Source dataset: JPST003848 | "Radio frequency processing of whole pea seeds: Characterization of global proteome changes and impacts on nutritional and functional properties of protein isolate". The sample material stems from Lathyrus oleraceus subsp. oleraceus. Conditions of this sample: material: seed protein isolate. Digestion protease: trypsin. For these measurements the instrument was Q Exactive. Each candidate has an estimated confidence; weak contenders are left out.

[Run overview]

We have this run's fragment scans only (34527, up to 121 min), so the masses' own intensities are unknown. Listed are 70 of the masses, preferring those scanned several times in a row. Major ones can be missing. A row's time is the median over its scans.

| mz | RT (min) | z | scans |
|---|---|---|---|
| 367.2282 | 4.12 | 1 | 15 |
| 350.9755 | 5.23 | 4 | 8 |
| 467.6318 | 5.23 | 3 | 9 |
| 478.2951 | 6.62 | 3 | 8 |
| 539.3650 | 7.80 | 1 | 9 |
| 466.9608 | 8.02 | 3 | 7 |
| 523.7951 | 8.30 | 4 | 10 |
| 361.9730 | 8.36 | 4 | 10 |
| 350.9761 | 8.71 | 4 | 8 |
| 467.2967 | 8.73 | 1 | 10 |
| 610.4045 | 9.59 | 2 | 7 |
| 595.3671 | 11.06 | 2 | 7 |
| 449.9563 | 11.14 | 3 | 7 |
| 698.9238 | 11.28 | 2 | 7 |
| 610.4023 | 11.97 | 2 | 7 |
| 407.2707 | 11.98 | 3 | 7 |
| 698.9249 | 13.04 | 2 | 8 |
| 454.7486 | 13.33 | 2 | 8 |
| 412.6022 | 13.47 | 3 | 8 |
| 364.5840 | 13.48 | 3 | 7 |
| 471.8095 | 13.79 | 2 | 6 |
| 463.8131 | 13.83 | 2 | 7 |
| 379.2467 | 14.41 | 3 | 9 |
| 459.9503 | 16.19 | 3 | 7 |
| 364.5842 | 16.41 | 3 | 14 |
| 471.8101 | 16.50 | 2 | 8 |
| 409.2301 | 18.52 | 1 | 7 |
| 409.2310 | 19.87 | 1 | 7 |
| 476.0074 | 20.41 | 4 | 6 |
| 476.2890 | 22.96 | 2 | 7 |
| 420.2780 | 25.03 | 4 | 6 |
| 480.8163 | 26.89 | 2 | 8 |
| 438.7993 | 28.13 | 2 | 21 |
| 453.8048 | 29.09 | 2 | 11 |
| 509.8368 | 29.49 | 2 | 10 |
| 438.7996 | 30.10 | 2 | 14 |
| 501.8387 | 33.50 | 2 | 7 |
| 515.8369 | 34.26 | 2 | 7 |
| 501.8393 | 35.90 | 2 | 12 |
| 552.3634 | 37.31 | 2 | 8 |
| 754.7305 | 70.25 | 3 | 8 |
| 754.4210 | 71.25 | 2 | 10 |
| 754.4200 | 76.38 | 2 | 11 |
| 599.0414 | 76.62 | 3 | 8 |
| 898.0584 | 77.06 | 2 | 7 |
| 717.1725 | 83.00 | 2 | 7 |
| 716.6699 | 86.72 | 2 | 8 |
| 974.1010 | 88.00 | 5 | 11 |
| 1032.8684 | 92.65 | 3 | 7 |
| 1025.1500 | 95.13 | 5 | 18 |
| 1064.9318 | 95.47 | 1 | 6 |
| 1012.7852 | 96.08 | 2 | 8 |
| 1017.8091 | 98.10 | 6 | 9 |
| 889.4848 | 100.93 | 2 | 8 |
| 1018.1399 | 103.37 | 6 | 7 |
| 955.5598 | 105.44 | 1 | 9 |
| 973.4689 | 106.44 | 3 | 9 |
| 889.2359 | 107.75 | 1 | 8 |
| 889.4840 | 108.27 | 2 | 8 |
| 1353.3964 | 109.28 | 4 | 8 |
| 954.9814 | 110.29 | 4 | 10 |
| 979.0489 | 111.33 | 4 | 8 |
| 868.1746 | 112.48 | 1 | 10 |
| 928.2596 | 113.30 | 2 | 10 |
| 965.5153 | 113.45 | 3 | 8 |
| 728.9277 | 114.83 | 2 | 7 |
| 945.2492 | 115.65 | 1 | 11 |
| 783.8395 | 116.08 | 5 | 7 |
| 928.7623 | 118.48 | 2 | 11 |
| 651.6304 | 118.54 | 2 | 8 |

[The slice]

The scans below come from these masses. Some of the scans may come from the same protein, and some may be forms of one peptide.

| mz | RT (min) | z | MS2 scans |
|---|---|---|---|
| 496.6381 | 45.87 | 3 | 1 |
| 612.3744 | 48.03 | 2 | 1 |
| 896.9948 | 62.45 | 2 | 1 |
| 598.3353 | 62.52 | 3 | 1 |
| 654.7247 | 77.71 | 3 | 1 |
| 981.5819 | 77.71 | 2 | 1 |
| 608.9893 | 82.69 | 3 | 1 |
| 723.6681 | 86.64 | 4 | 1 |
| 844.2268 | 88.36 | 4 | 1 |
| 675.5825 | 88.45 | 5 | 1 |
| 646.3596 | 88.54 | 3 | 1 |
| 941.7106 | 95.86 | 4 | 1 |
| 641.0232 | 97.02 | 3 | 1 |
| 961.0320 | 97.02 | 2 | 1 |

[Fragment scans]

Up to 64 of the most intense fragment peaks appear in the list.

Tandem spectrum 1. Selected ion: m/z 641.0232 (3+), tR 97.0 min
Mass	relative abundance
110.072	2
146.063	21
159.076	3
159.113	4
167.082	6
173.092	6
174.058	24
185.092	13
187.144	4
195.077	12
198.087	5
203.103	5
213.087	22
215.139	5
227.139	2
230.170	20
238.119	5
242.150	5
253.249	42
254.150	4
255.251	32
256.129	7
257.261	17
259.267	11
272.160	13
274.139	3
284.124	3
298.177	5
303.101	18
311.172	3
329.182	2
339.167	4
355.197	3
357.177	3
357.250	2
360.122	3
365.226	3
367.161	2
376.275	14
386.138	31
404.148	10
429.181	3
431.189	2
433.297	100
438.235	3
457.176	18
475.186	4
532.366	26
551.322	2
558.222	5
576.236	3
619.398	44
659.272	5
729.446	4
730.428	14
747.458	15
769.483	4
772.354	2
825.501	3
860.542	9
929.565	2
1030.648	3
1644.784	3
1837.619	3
Peak identities: a1 (146.063); internal-TG (159.076); internal-TA (173.092); b1 (174.058); internal-TT-H2O (185.092); internal-TL-CO (187.144); internal-TT (203.103); internal-TL (215.139); cleaved tag (230.170); internal-LQ (242.150); internal-LTG-H2O (254.150); internal-TAT-H2O (256.129); internal-LTG (272.160); internal-TAT (274.139); b2 (303.101); internal-LQS-H2O (311.172); internal-LQS (329.182); y5-H2O 2+ (365.226); y1 (376.275); b3-H2O (386.138); b3 (404.148); y2 (433.297); b4-H2O (457.176); b4 (475.186); y3 (532.366); b5-H2O (558.222); b5 (576.236); y4 (619.398); b6-H2O (659.272); y5-H2O (729.446); y5-NH3 (730.428); y5 (747.458); b7-H2O (772.354); y6 (860.542); y8 (1030.648)
Proposed peptides:
  [Acetyl]-METATTLTGLLQSVGK[TMT6plex] (99%)
Protein: Oxalate--CoA ligase (KIW84_012863, A0A9D5GWX9)

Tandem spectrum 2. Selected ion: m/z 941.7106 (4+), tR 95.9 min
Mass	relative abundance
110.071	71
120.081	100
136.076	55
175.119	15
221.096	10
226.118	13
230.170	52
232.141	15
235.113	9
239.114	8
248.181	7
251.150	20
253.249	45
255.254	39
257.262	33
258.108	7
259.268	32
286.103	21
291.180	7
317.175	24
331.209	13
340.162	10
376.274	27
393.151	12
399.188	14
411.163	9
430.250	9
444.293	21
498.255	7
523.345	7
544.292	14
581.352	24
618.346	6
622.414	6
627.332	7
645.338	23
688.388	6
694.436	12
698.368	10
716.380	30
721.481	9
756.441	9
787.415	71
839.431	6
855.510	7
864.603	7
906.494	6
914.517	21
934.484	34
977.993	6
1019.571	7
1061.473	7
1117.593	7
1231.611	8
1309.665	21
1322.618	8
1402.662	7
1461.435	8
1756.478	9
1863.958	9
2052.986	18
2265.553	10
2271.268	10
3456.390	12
Peak identities: imm. H (110.071); imm. F (120.081); imm. Y (136.076); y1 (175.119); cleaved tag (230.170); y2 (232.141); internal-HT (239.114); internal-LH (251.150); y5 2+ (291.180); y3 (331.209); internal-HTGD (411.163); b2 (430.250); y4 (444.293); b3 (544.292); y5 (581.352); b4-H2O (627.332); b4 (645.338); a5 (688.388); y6 (694.436); b5-H2O (698.368); b5 (716.380); b6 (787.415); a7 (906.494); y8 (914.517); b7 (934.484); y11 (1231.611); b10 (1309.665)
Proposed peptides:
  [TMT6plex]-EANTAAFLFDWFHTGDIGYFDSDGYLHLVGR (99%)
Protein: Oxalate--CoA ligase (KIW84_012863, A0A9D5GWX9)

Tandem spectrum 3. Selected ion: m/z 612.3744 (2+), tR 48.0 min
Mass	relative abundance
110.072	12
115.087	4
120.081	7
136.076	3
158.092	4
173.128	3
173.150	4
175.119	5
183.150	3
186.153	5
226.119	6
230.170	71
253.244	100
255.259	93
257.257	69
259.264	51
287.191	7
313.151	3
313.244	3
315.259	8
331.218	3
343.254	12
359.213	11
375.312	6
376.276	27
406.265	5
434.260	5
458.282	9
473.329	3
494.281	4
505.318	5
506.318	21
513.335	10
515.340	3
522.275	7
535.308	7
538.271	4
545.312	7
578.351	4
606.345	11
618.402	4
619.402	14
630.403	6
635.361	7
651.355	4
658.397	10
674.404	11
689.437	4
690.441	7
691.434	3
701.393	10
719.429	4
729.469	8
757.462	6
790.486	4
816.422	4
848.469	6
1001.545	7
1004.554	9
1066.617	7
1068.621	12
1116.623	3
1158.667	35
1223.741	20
Peak identities: imm. F (120.081); cleaved tag (230.170); b1 (287.191); y1 (376.276); a2 (406.265); b2 (434.260); y2 (505.318); b3 (535.308); a4 (578.351); b4 (606.345); y3 (618.402); y4 (689.437); a5 (691.434); b5 (719.429); y5 (790.486); b6 (848.469); p (1223.741)
Proposed peptides:
  [TMT6plex]-GFTALEK[TMT6plex] (90%)
Protein: glutathione transferase (KIW84_040046, A0A9D4X6F4)

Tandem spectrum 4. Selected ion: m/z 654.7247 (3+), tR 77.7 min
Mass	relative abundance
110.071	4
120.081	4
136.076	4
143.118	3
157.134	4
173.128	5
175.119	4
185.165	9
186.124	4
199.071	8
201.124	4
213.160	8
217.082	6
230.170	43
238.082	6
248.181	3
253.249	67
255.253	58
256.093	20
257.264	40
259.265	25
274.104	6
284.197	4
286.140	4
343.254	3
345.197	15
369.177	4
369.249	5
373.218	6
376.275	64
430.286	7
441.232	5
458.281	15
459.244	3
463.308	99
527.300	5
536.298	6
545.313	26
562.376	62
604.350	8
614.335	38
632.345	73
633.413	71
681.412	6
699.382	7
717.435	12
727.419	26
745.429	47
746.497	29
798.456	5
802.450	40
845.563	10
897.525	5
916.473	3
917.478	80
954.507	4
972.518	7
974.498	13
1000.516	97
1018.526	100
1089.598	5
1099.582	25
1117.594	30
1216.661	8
Peak identities: internal-LS-CO (173.128); internal-VI-CO (185.165); internal-DT-H2O (199.071); internal-LS (201.124); internal-VI (213.160); internal-DT (217.082); cleaved tag (230.170); internal-GDT-H2O (256.093); internal-GDT (274.104); internal-VIA (284.197); internal-IGD (286.140); b1 (345.197); y1 (376.275); a2 (430.286); b2 (458.281); y2 (463.308); b3-H2O (527.300); b3 (545.313); y3 (562.376); a4 (604.350); b4-H2O (614.335); b4 (632.345); y4 (633.413); a5 (717.435); b5-H2O (727.419); b5 (745.429); y5 (746.497); b6 (802.450); y6 (845.563); b7 (917.478); b8-H2O (1000.516); b8 (1018.526); a9 (1089.598); b9-H2O (1099.582); b9 (1117.594); b10 (1216.661)
Proposed peptides:
  [TMT6plex]-DLSSIGDTVVIAVSK[TMT6plex] (99%)
Protein: Proliferating cell nuclear antigen (PCNA, O82134)

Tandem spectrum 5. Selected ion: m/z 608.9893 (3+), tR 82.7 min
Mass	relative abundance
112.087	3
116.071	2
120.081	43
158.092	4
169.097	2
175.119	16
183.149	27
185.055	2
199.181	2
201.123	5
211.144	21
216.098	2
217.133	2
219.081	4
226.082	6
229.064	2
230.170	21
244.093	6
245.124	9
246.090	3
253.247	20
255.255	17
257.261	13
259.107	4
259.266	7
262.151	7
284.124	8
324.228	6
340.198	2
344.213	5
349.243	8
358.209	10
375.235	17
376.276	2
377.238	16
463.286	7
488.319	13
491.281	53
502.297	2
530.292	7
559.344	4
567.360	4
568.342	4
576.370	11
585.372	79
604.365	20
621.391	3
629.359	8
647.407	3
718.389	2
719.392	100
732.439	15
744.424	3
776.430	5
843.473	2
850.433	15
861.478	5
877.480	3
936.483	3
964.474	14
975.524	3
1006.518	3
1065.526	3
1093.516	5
Peak identities: imm. R-NH3 (112.087); imm. F (120.081); y1-NH3 (158.092); y1 (175.119); internal-PI-CO (183.149); internal-LS (201.123); internal-PI (211.144); internal-NE-CO (216.098); internal-NE-H2O (226.082); cleaved tag (230.170); internal-NE (244.093); y2-NH3 (245.124); internal-MN (246.090); y2 (262.151); internal-PIL (324.228); a1 (349.243); y3-NH3 (358.209); y3 (375.235); b1 (377.238); a2 (463.286); y4 (488.319); b2 (491.281); y5-H2O (567.360); y5-NH3 (568.342); a3 (576.370); y5 (585.372); b3 (604.365); b4 (719.392); y6 (732.439); y7-H2O (843.473); b5 (850.433); y7 (861.478); a6 (936.483); b6 (964.474); y8 (975.524); a7 (1065.526); b7 (1093.516)
Proposed peptides:
  [TMT6plex]-FNIDMNEFPILSR (99%)
Protein: glutathione transferase (KIW84_040046, A0A9D4X6F4)

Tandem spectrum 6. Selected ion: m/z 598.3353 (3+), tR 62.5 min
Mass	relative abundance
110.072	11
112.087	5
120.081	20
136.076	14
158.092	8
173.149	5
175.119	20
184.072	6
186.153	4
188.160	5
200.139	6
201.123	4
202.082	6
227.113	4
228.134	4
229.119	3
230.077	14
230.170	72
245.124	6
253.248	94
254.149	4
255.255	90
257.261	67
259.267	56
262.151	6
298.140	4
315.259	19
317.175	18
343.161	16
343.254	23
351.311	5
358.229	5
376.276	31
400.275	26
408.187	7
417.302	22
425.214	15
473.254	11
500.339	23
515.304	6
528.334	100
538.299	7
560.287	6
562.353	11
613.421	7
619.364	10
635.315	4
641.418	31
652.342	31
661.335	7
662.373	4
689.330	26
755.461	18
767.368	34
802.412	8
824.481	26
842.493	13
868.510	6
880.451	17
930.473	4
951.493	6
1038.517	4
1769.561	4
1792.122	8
Peak identities: imm. R-NH3 (112.087); imm. Y (136.076); y1-NH3 (158.092); y1 (175.119); cleaved tag (230.170); y2-NH3 (245.124); y2 (262.151); a1 (315.259); internal-IDN (343.161); b1 (343.254); b2 (400.275); y3-NH3 (408.187); y3 (425.214); a3 (500.339); b3 (528.334); y4 (538.299); a4 (613.421); y5-NH3 (635.315); b4 (641.418); y5 (652.342); b5 (755.461); y6 (767.368); b6-H2O (824.481); b6 (842.493); y7 (880.451); y8 (951.493); y9 (1038.517)
Proposed peptides:
  [TMT6plex]-IGQLNSAIDNIYSR (90%)
Protein: Uncharacterized protein (KIW84_024496, A0A9D5B7S8)

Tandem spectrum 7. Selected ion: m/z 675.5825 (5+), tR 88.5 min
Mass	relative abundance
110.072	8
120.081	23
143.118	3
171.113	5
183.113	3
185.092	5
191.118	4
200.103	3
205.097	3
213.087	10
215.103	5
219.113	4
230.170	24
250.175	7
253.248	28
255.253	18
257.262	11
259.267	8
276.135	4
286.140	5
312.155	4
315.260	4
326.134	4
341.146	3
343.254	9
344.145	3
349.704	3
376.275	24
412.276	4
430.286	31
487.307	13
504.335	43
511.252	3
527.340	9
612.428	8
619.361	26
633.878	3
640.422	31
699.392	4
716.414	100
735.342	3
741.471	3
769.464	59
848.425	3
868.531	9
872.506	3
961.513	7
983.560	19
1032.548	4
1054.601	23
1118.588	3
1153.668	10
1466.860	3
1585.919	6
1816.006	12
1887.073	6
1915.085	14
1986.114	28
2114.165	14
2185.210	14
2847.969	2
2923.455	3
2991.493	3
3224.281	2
Peak identities: imm. H (110.072); imm. F (120.081); internal-AV-CO (143.118); internal-AV (171.113); internal-SP (185.092); internal-AF-CO (191.118); internal-AQ (200.103); internal-FG (205.097); internal-PD (213.087); internal-VD (215.103); internal-AF (219.113); cleaved tag (230.170); internal-AFG (276.135); internal-VDA (286.140); internal-PDV (312.155); a1 (315.260); internal-EVD-H2O (326.134); internal-PDQ (341.146); b1 (343.254); internal-EVD (344.145); y4-H2O 2+ (349.704); y1 (376.275); b2-H2O (412.276); b2 (430.286); y2-NH3 (487.307); y2 (504.335); internal-PDVAQ (511.252); b3 (527.340); a4 (612.428); y3 (619.361); b4 (640.422); y4-NH3 (699.392); y4 (716.414); a5 (741.471); b5 (769.464); b6 (868.531); y6 (872.506); b7 (983.560); b8 (1054.601); b9 (1153.668); b12 (1466.860); b13-H2O (1585.919); b15 (1816.006); a16 (1887.073); b16 (1915.085); b17 (1986.114); b18 (2114.165); b19 (2185.210)
Proposed peptides:
  [TMT6plex]-ISPIEVDAVLLSHPDVAQAVAFGVPDQK[TMT6plex] (99%)
Protein: Oxalate--CoA ligase (KIW84_012863, A0A9D5GWX9)

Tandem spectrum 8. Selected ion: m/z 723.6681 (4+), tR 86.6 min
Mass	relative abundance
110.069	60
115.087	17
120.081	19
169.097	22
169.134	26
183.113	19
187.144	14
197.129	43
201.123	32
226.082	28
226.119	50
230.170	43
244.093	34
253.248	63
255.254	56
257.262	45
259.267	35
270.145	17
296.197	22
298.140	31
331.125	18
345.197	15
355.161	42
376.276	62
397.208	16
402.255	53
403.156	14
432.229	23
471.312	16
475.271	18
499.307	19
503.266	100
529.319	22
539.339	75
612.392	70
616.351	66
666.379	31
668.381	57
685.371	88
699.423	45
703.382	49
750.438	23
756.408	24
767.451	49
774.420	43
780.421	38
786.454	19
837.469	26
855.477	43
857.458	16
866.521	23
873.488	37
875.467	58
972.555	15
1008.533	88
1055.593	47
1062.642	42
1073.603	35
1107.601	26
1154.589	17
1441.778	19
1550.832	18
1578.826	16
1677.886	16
Peak identities: cleaved tag (230.170); internal-PVV (296.197); internal-SNE (331.125); y1 (376.276); b2 (402.255); a3 (471.312); b3 (499.307); y2 (539.339); b4 (612.392); y3 (668.381); b5 (699.423); y4 (767.451); b6 (786.454); b7-H2O (855.477); y5 (866.521); b7 (873.488); b8 (972.555); b9-H2O (1055.593); y7 (1062.642); b9 (1073.603)
Proposed peptides:
  [TMT6plex]-ATPLSSSVTISLSNELPVVVEYK[TMT6plex] (99%)
Protein: Proliferating cell nuclear antigen (PCNA, O82134)

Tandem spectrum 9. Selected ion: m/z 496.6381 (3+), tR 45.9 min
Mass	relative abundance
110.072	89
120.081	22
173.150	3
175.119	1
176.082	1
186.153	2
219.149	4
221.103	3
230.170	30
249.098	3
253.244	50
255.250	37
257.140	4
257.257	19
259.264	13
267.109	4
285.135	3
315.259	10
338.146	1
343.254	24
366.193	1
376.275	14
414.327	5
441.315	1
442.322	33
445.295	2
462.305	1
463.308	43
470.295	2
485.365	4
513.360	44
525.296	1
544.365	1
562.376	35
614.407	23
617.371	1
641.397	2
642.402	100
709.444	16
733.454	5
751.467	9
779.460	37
Peak identities: imm. H (110.072); imm. F (120.081); cleaved tag (230.170); internal-EH-H2O (249.098); internal-HF-CO (257.140); internal-EH (267.109); internal-HF (285.135); a1 (315.259); internal-AEH (338.146); b1 (343.254); y1 (376.275); a2 (414.327); b2 (442.322); y2-H2O (445.295); y2 (463.308); a3 (485.365); b3 (513.360); y3-H2O (544.365); y3 (562.376); a4 (614.407); b4 (642.402); y4 (709.444); a5 (751.467); b5 (779.460)
Proposed peptides:
  [TMT6plex]-LVAEHFVSK[TMT6plex] (99%)
Protein: Oxalate--CoA ligase (KIW84_012863, A0A9D5GWX9)

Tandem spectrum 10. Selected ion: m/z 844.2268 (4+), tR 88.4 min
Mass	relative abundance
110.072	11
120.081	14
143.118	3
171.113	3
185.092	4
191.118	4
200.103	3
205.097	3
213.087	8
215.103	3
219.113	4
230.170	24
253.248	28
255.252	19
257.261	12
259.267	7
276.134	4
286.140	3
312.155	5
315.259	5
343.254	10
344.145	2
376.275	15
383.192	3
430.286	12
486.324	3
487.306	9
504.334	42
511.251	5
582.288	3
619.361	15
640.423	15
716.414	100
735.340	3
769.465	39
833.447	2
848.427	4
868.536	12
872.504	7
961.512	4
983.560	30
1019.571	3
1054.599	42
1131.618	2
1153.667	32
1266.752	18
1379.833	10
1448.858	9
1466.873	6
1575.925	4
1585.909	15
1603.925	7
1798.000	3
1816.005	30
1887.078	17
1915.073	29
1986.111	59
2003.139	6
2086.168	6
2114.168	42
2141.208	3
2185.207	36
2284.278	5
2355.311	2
Same neutral mass as scan 7, at another charge and at about the same time. The peaks in common include that scan's b17, b18, b19, y1, y2, y3, y4 and y6.
Peak identities: imm. H (110.072); imm. F (120.081); internal-AV-CO (143.118); internal-AV (171.113); internal-SP (185.092); internal-AF-CO (191.118); internal-AQ (200.103); internal-FG (205.097); internal-PD (213.087); internal-VD (215.103); internal-AF (219.113); cleaved tag (230.170); internal-AFG (276.134); internal-VDA (286.140); internal-PDV (312.155); a1 (315.259); b1 (343.254); internal-EVD (344.145); y1 (376.275); internal-PDVA (383.192); b2 (430.286); y2-H2O (486.324); y2-NH3 (487.306); y2 (504.334); internal-PDVAQ (511.251); internal-PDVAQA (582.288); y3 (619.361); b4 (640.423); y4 (716.414); b5 (769.465); b6 (868.536); y6 (872.504); b7 (983.560); y7 (1019.571); b8 (1054.599); b9 (1153.667); b10 (1266.752); b11 (1379.833); b12-H2O (1448.858); b12 (1466.873); a13 (1575.925); b13-H2O (1585.909); b13 (1603.925); b15-H2O (1798.000); b15 (1816.005); a16 (1887.078); b16 (1915.073); b17 (1986.111); a18 (2086.168); b18 (2114.168); b19 (2185.207); b20 (2284.278); b21 (2355.311)
Proposed peptides:
  [TMT6plex]-ISPIEVDAVLLSHPDVAQAVAFGVPDQK[TMT6plex] (99%)
Protein: Oxalate--CoA ligase (KIW84_012863, A0A9D5GWX9)

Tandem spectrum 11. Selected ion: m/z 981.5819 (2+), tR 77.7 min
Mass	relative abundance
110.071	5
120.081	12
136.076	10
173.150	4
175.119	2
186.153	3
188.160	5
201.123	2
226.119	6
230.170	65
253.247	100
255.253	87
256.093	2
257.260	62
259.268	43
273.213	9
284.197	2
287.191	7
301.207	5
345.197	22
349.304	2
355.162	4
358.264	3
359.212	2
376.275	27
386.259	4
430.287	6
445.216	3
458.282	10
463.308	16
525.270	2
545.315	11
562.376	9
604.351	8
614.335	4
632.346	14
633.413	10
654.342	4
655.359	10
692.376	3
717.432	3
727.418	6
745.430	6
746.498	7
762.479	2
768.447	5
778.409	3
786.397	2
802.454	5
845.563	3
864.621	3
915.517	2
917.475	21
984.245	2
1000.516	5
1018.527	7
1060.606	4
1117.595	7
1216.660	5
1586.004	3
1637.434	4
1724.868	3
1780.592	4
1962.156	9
The same neutral mass as scan 4, in a different charge state and at about the same time. The peaks in common include scan 4's b9, b10, y1, y2, y3, y4, y5 and y6.
Peak identities: cleaved tag (230.170); internal-VIA (284.197); b1 (345.197); y1-H2O (358.264); y1 (376.275); a2 (430.287); b2 (458.282); y2 (463.308); b3 (545.315); y3 (562.376); a4 (604.351); b4-H2O (614.335); b4 (632.346); y4 (633.413); a5 (717.432); b5-H2O (727.418); b5 (745.430); y5 (746.498); b6 (802.454); y6 (845.563); b7 (917.475); b8-H2O (1000.516); b8 (1018.527); b9 (1117.595); b10 (1216.660); p (1962.156)
Proposed peptides:
  [TMT6plex]-DLSSIGDTVVIAVSK[TMT6plex] (99%)
Protein: Proliferating cell nuclear antigen (PCNA, O82134)

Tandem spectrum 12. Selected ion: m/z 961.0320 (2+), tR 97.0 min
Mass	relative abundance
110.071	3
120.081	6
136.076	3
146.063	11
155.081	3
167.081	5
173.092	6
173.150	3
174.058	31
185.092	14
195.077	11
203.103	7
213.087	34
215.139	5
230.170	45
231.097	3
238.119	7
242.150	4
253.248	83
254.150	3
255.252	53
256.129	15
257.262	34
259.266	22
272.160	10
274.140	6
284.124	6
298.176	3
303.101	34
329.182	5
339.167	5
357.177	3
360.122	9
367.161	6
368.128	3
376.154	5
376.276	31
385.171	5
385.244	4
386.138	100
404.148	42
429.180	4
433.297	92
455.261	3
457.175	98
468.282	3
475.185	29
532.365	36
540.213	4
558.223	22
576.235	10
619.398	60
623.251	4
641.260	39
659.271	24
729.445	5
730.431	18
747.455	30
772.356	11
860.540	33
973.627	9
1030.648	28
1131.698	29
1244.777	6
The same neutral mass as scan 1, in a different charge state and at about the same time. Shared peaks include that scan's b5, y1, y2, y3, y4, y5, y6 and y8.
Peak identities: a1 (146.063); internal-TA-H2O (155.081); internal-TA (173.092); b1 (174.058); internal-TT-H2O (185.092); internal-TT (203.103); internal-ET-H2O (213.087); internal-TL (215.139); cleaved tag (230.170); internal-ET (231.097); internal-LQ (242.150); internal-LTG-H2O (254.150); internal-TAT-H2O (256.129); internal-LTG (272.160); internal-TAT (274.140); b2 (303.101); internal-LQS (329.182); a3 (376.154); y1 (376.276); internal-LTGL (385.244); b3-H2O (386.138); b3 (404.148); y2 (433.297); b4-H2O (457.175); b4 (475.185); y3 (532.365); b5-H2O (558.223); b5 (576.235); y4 (619.398); b6-H2O (659.271); y5-H2O (729.445); y5-NH3 (730.431); y5 (747.455); b7-H2O (772.356); y6 (860.540); y7 (973.627); y8 (1030.648); y9 (1131.698); y10 (1244.777)
Proposed peptides:
  [Acetyl]-METATTLTGLLQSVGK[TMT6plex] (99%)
Protein: Oxalate--CoA ligase (KIW84_012863, A0A9D5GWX9)

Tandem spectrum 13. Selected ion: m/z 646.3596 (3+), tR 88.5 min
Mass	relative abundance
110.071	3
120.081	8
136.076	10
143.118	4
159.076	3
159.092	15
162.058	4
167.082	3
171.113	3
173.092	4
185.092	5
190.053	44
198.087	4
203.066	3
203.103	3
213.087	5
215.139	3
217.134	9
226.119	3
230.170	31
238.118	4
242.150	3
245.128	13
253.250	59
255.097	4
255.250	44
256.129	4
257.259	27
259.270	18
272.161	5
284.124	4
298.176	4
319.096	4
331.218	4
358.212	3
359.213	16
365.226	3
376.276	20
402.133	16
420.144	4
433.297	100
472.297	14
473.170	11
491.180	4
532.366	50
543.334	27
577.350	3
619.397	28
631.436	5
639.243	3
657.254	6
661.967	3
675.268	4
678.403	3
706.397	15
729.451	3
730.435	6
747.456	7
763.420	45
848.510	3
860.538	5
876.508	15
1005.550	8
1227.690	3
Against scan 12, the neutral mass is about 16.01 Da heavier. The peaks in common include scan 12's y1, y2, y3, y4, y5 and y6. Shifted by that mass: that scan's b4 to 491.180.
Peak identities: a1 (162.058); b1 (190.053); cleaved tag (230.170); b2-CH4SO (255.097); internal-LTG (272.161); b2 (319.096); y5-H2O 2+ (365.226); y1 (376.276); b3-H2O (402.133); b3 (420.144); y2 (433.297); b4-H2O (473.170); b4 (491.180); y3 (532.366); y4 (619.397); b6-H2O (675.268); y5-H2O (729.451); y5-NH3 (730.435); y5 (747.456); y6 (860.538)
Proposed peptides:
  [Acetyl]-M[Oxidation]ETATTLTGLLQSVGK[TMT6plex] (90%)
Protein: Oxalate--CoA ligase (KIW84_012863, A0A9D5GWX9)
Likely interfering peptide: [TMT6plex]-EIAYGLEASDQPFIWVVGK[TMT6plex] [z=4] - b2 (472.297); b3 (543.334); y4 (631.436); b4 (706.397); b5 (763.420); b6 (876.508); b7 (1005.550)

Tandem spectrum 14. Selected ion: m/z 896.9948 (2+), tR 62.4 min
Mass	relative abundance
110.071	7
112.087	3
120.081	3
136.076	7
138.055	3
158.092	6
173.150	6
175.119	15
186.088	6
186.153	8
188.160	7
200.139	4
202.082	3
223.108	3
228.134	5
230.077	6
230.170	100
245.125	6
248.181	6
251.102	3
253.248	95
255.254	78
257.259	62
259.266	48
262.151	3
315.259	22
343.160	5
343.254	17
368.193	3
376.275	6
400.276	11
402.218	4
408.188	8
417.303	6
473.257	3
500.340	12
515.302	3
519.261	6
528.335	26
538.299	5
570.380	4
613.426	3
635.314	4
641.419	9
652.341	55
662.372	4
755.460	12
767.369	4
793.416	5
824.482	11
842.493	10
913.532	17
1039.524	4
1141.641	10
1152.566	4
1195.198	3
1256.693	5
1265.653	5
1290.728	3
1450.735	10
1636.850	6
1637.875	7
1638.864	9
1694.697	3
Same neutral mass as scan 6, at another charge and at about the same time. Recurring here: scan 6's b4, b5, b6, y1, y2, y4, y5 and y6.
Peak identities: imm. R-NH3 (112.087); imm. Y (136.076); y1-NH3 (158.092); y1 (175.119); cleaved tag (230.170); y2-NH3 (245.125); y2 (262.151); a1 (315.259); internal-IDN (343.160); b1 (343.254); b2 (400.276); y3-NH3 (408.188); a3 (500.340); b3 (528.335); y4 (538.299); a4 (613.426); y5-NH3 (635.314); b4 (641.419); y5 (652.341); b5 (755.460); y6 (767.369); b6-H2O (824.482); b6 (842.493); b7 (913.532); b9 (1141.641); y10 (1152.566); y11 (1265.653); y13 (1450.735)
Proposed peptides:
  [TMT6plex]-IGQLNSAIDNIYSR (99%)
Protein: Uncharacterized protein (KIW84_024496, A0A9D5B7S8)

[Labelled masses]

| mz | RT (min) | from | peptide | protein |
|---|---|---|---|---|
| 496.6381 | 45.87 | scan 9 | [TMT6plex]-LVAEHFVSK[TMT6plex] | Oxalate--CoA ligase (A0A9D5GWX9) |
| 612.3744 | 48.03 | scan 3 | [TMT6plex]-GFTALEK[TMT6plex] | glutathione transferase (A0A9D4X6F4) |
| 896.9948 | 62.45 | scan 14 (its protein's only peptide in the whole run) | [TMT6plex]-IGQLNSAIDNIYSR | Uncharacterized protein (A0A9D5B7S8) (rests on one peptide) |
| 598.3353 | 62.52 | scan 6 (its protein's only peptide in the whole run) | [TMT6plex]-IGQLNSAIDNIYSR | Uncharacterized protein (A0A9D5B7S8) (rests on one peptide) |
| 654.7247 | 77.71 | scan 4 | [TMT6plex]-DLSSIGDTVVIAVSK[TMT6plex] | PCNA |
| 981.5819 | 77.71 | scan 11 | [TMT6plex]-DLSSIGDTVVIAVSK[TMT6plex] | PCNA |
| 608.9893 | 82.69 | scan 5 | [TMT6plex]-FNIDMNEFPILSR | glutathione transferase (A0A9D4X6F4) |
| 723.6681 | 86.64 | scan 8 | [TMT6plex]-ATPLSSSVTISLSNELPVVVEYK[TMT6plex] | PCNA |
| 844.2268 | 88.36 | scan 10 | [TMT6plex]-ISPIEVDAVLLSHPDVAQAVAFGVPDQK[TMT6plex] | Oxalate--CoA ligase (A0A9D5GWX9) |
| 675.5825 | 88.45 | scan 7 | [TMT6plex]-ISPIEVDAVLLSHPDVAQAVAFGVPDQK[TMT6plex] | Oxalate--CoA ligase (A0A9D5GWX9) |
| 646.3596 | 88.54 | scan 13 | [Acetyl]-M[Oxidation]ETATTLTGLLQSVGK[TMT6plex] | Oxalate--CoA ligase (A0A9D5GWX9) |
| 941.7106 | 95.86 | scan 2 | [TMT6plex]-EANTAAFLFDWFHTGDIGYFDSDGYLHLVGR | Oxalate--CoA ligase (A0A9D5GWX9) |
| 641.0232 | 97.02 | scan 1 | [Acetyl]-METATTLTGLLQSVGK[TMT6plex] | Oxalate--CoA ligase (A0A9D5GWX9) |
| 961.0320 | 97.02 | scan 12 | [Acetyl]-METATTLTGLLQSVGK[TMT6plex] | Oxalate--CoA ligase (A0A9D5GWX9) |

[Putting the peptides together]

- Scans 1, 2, 7, 9, 10, 12 and 13: 4 peptides of Oxalate--CoA ligase (KIW84_012863, A0A9D5GWX9). These scans cover residues 1-16, 386-416, 428-455 and 512-520 of its 521 residues.
- Scans 3 and 5: 2 peptides of glutathione transferase (KIW84_040046, A0A9D4X6F4). These scans cover residues 192-198 and 231-243 of its 271 residues.
- Scans 4, 8 and 11: 2 peptides of Proliferating cell nuclear antigen (PCNA, O82134). These scans cover residues 150-164 and 218-240 of its 266 residues.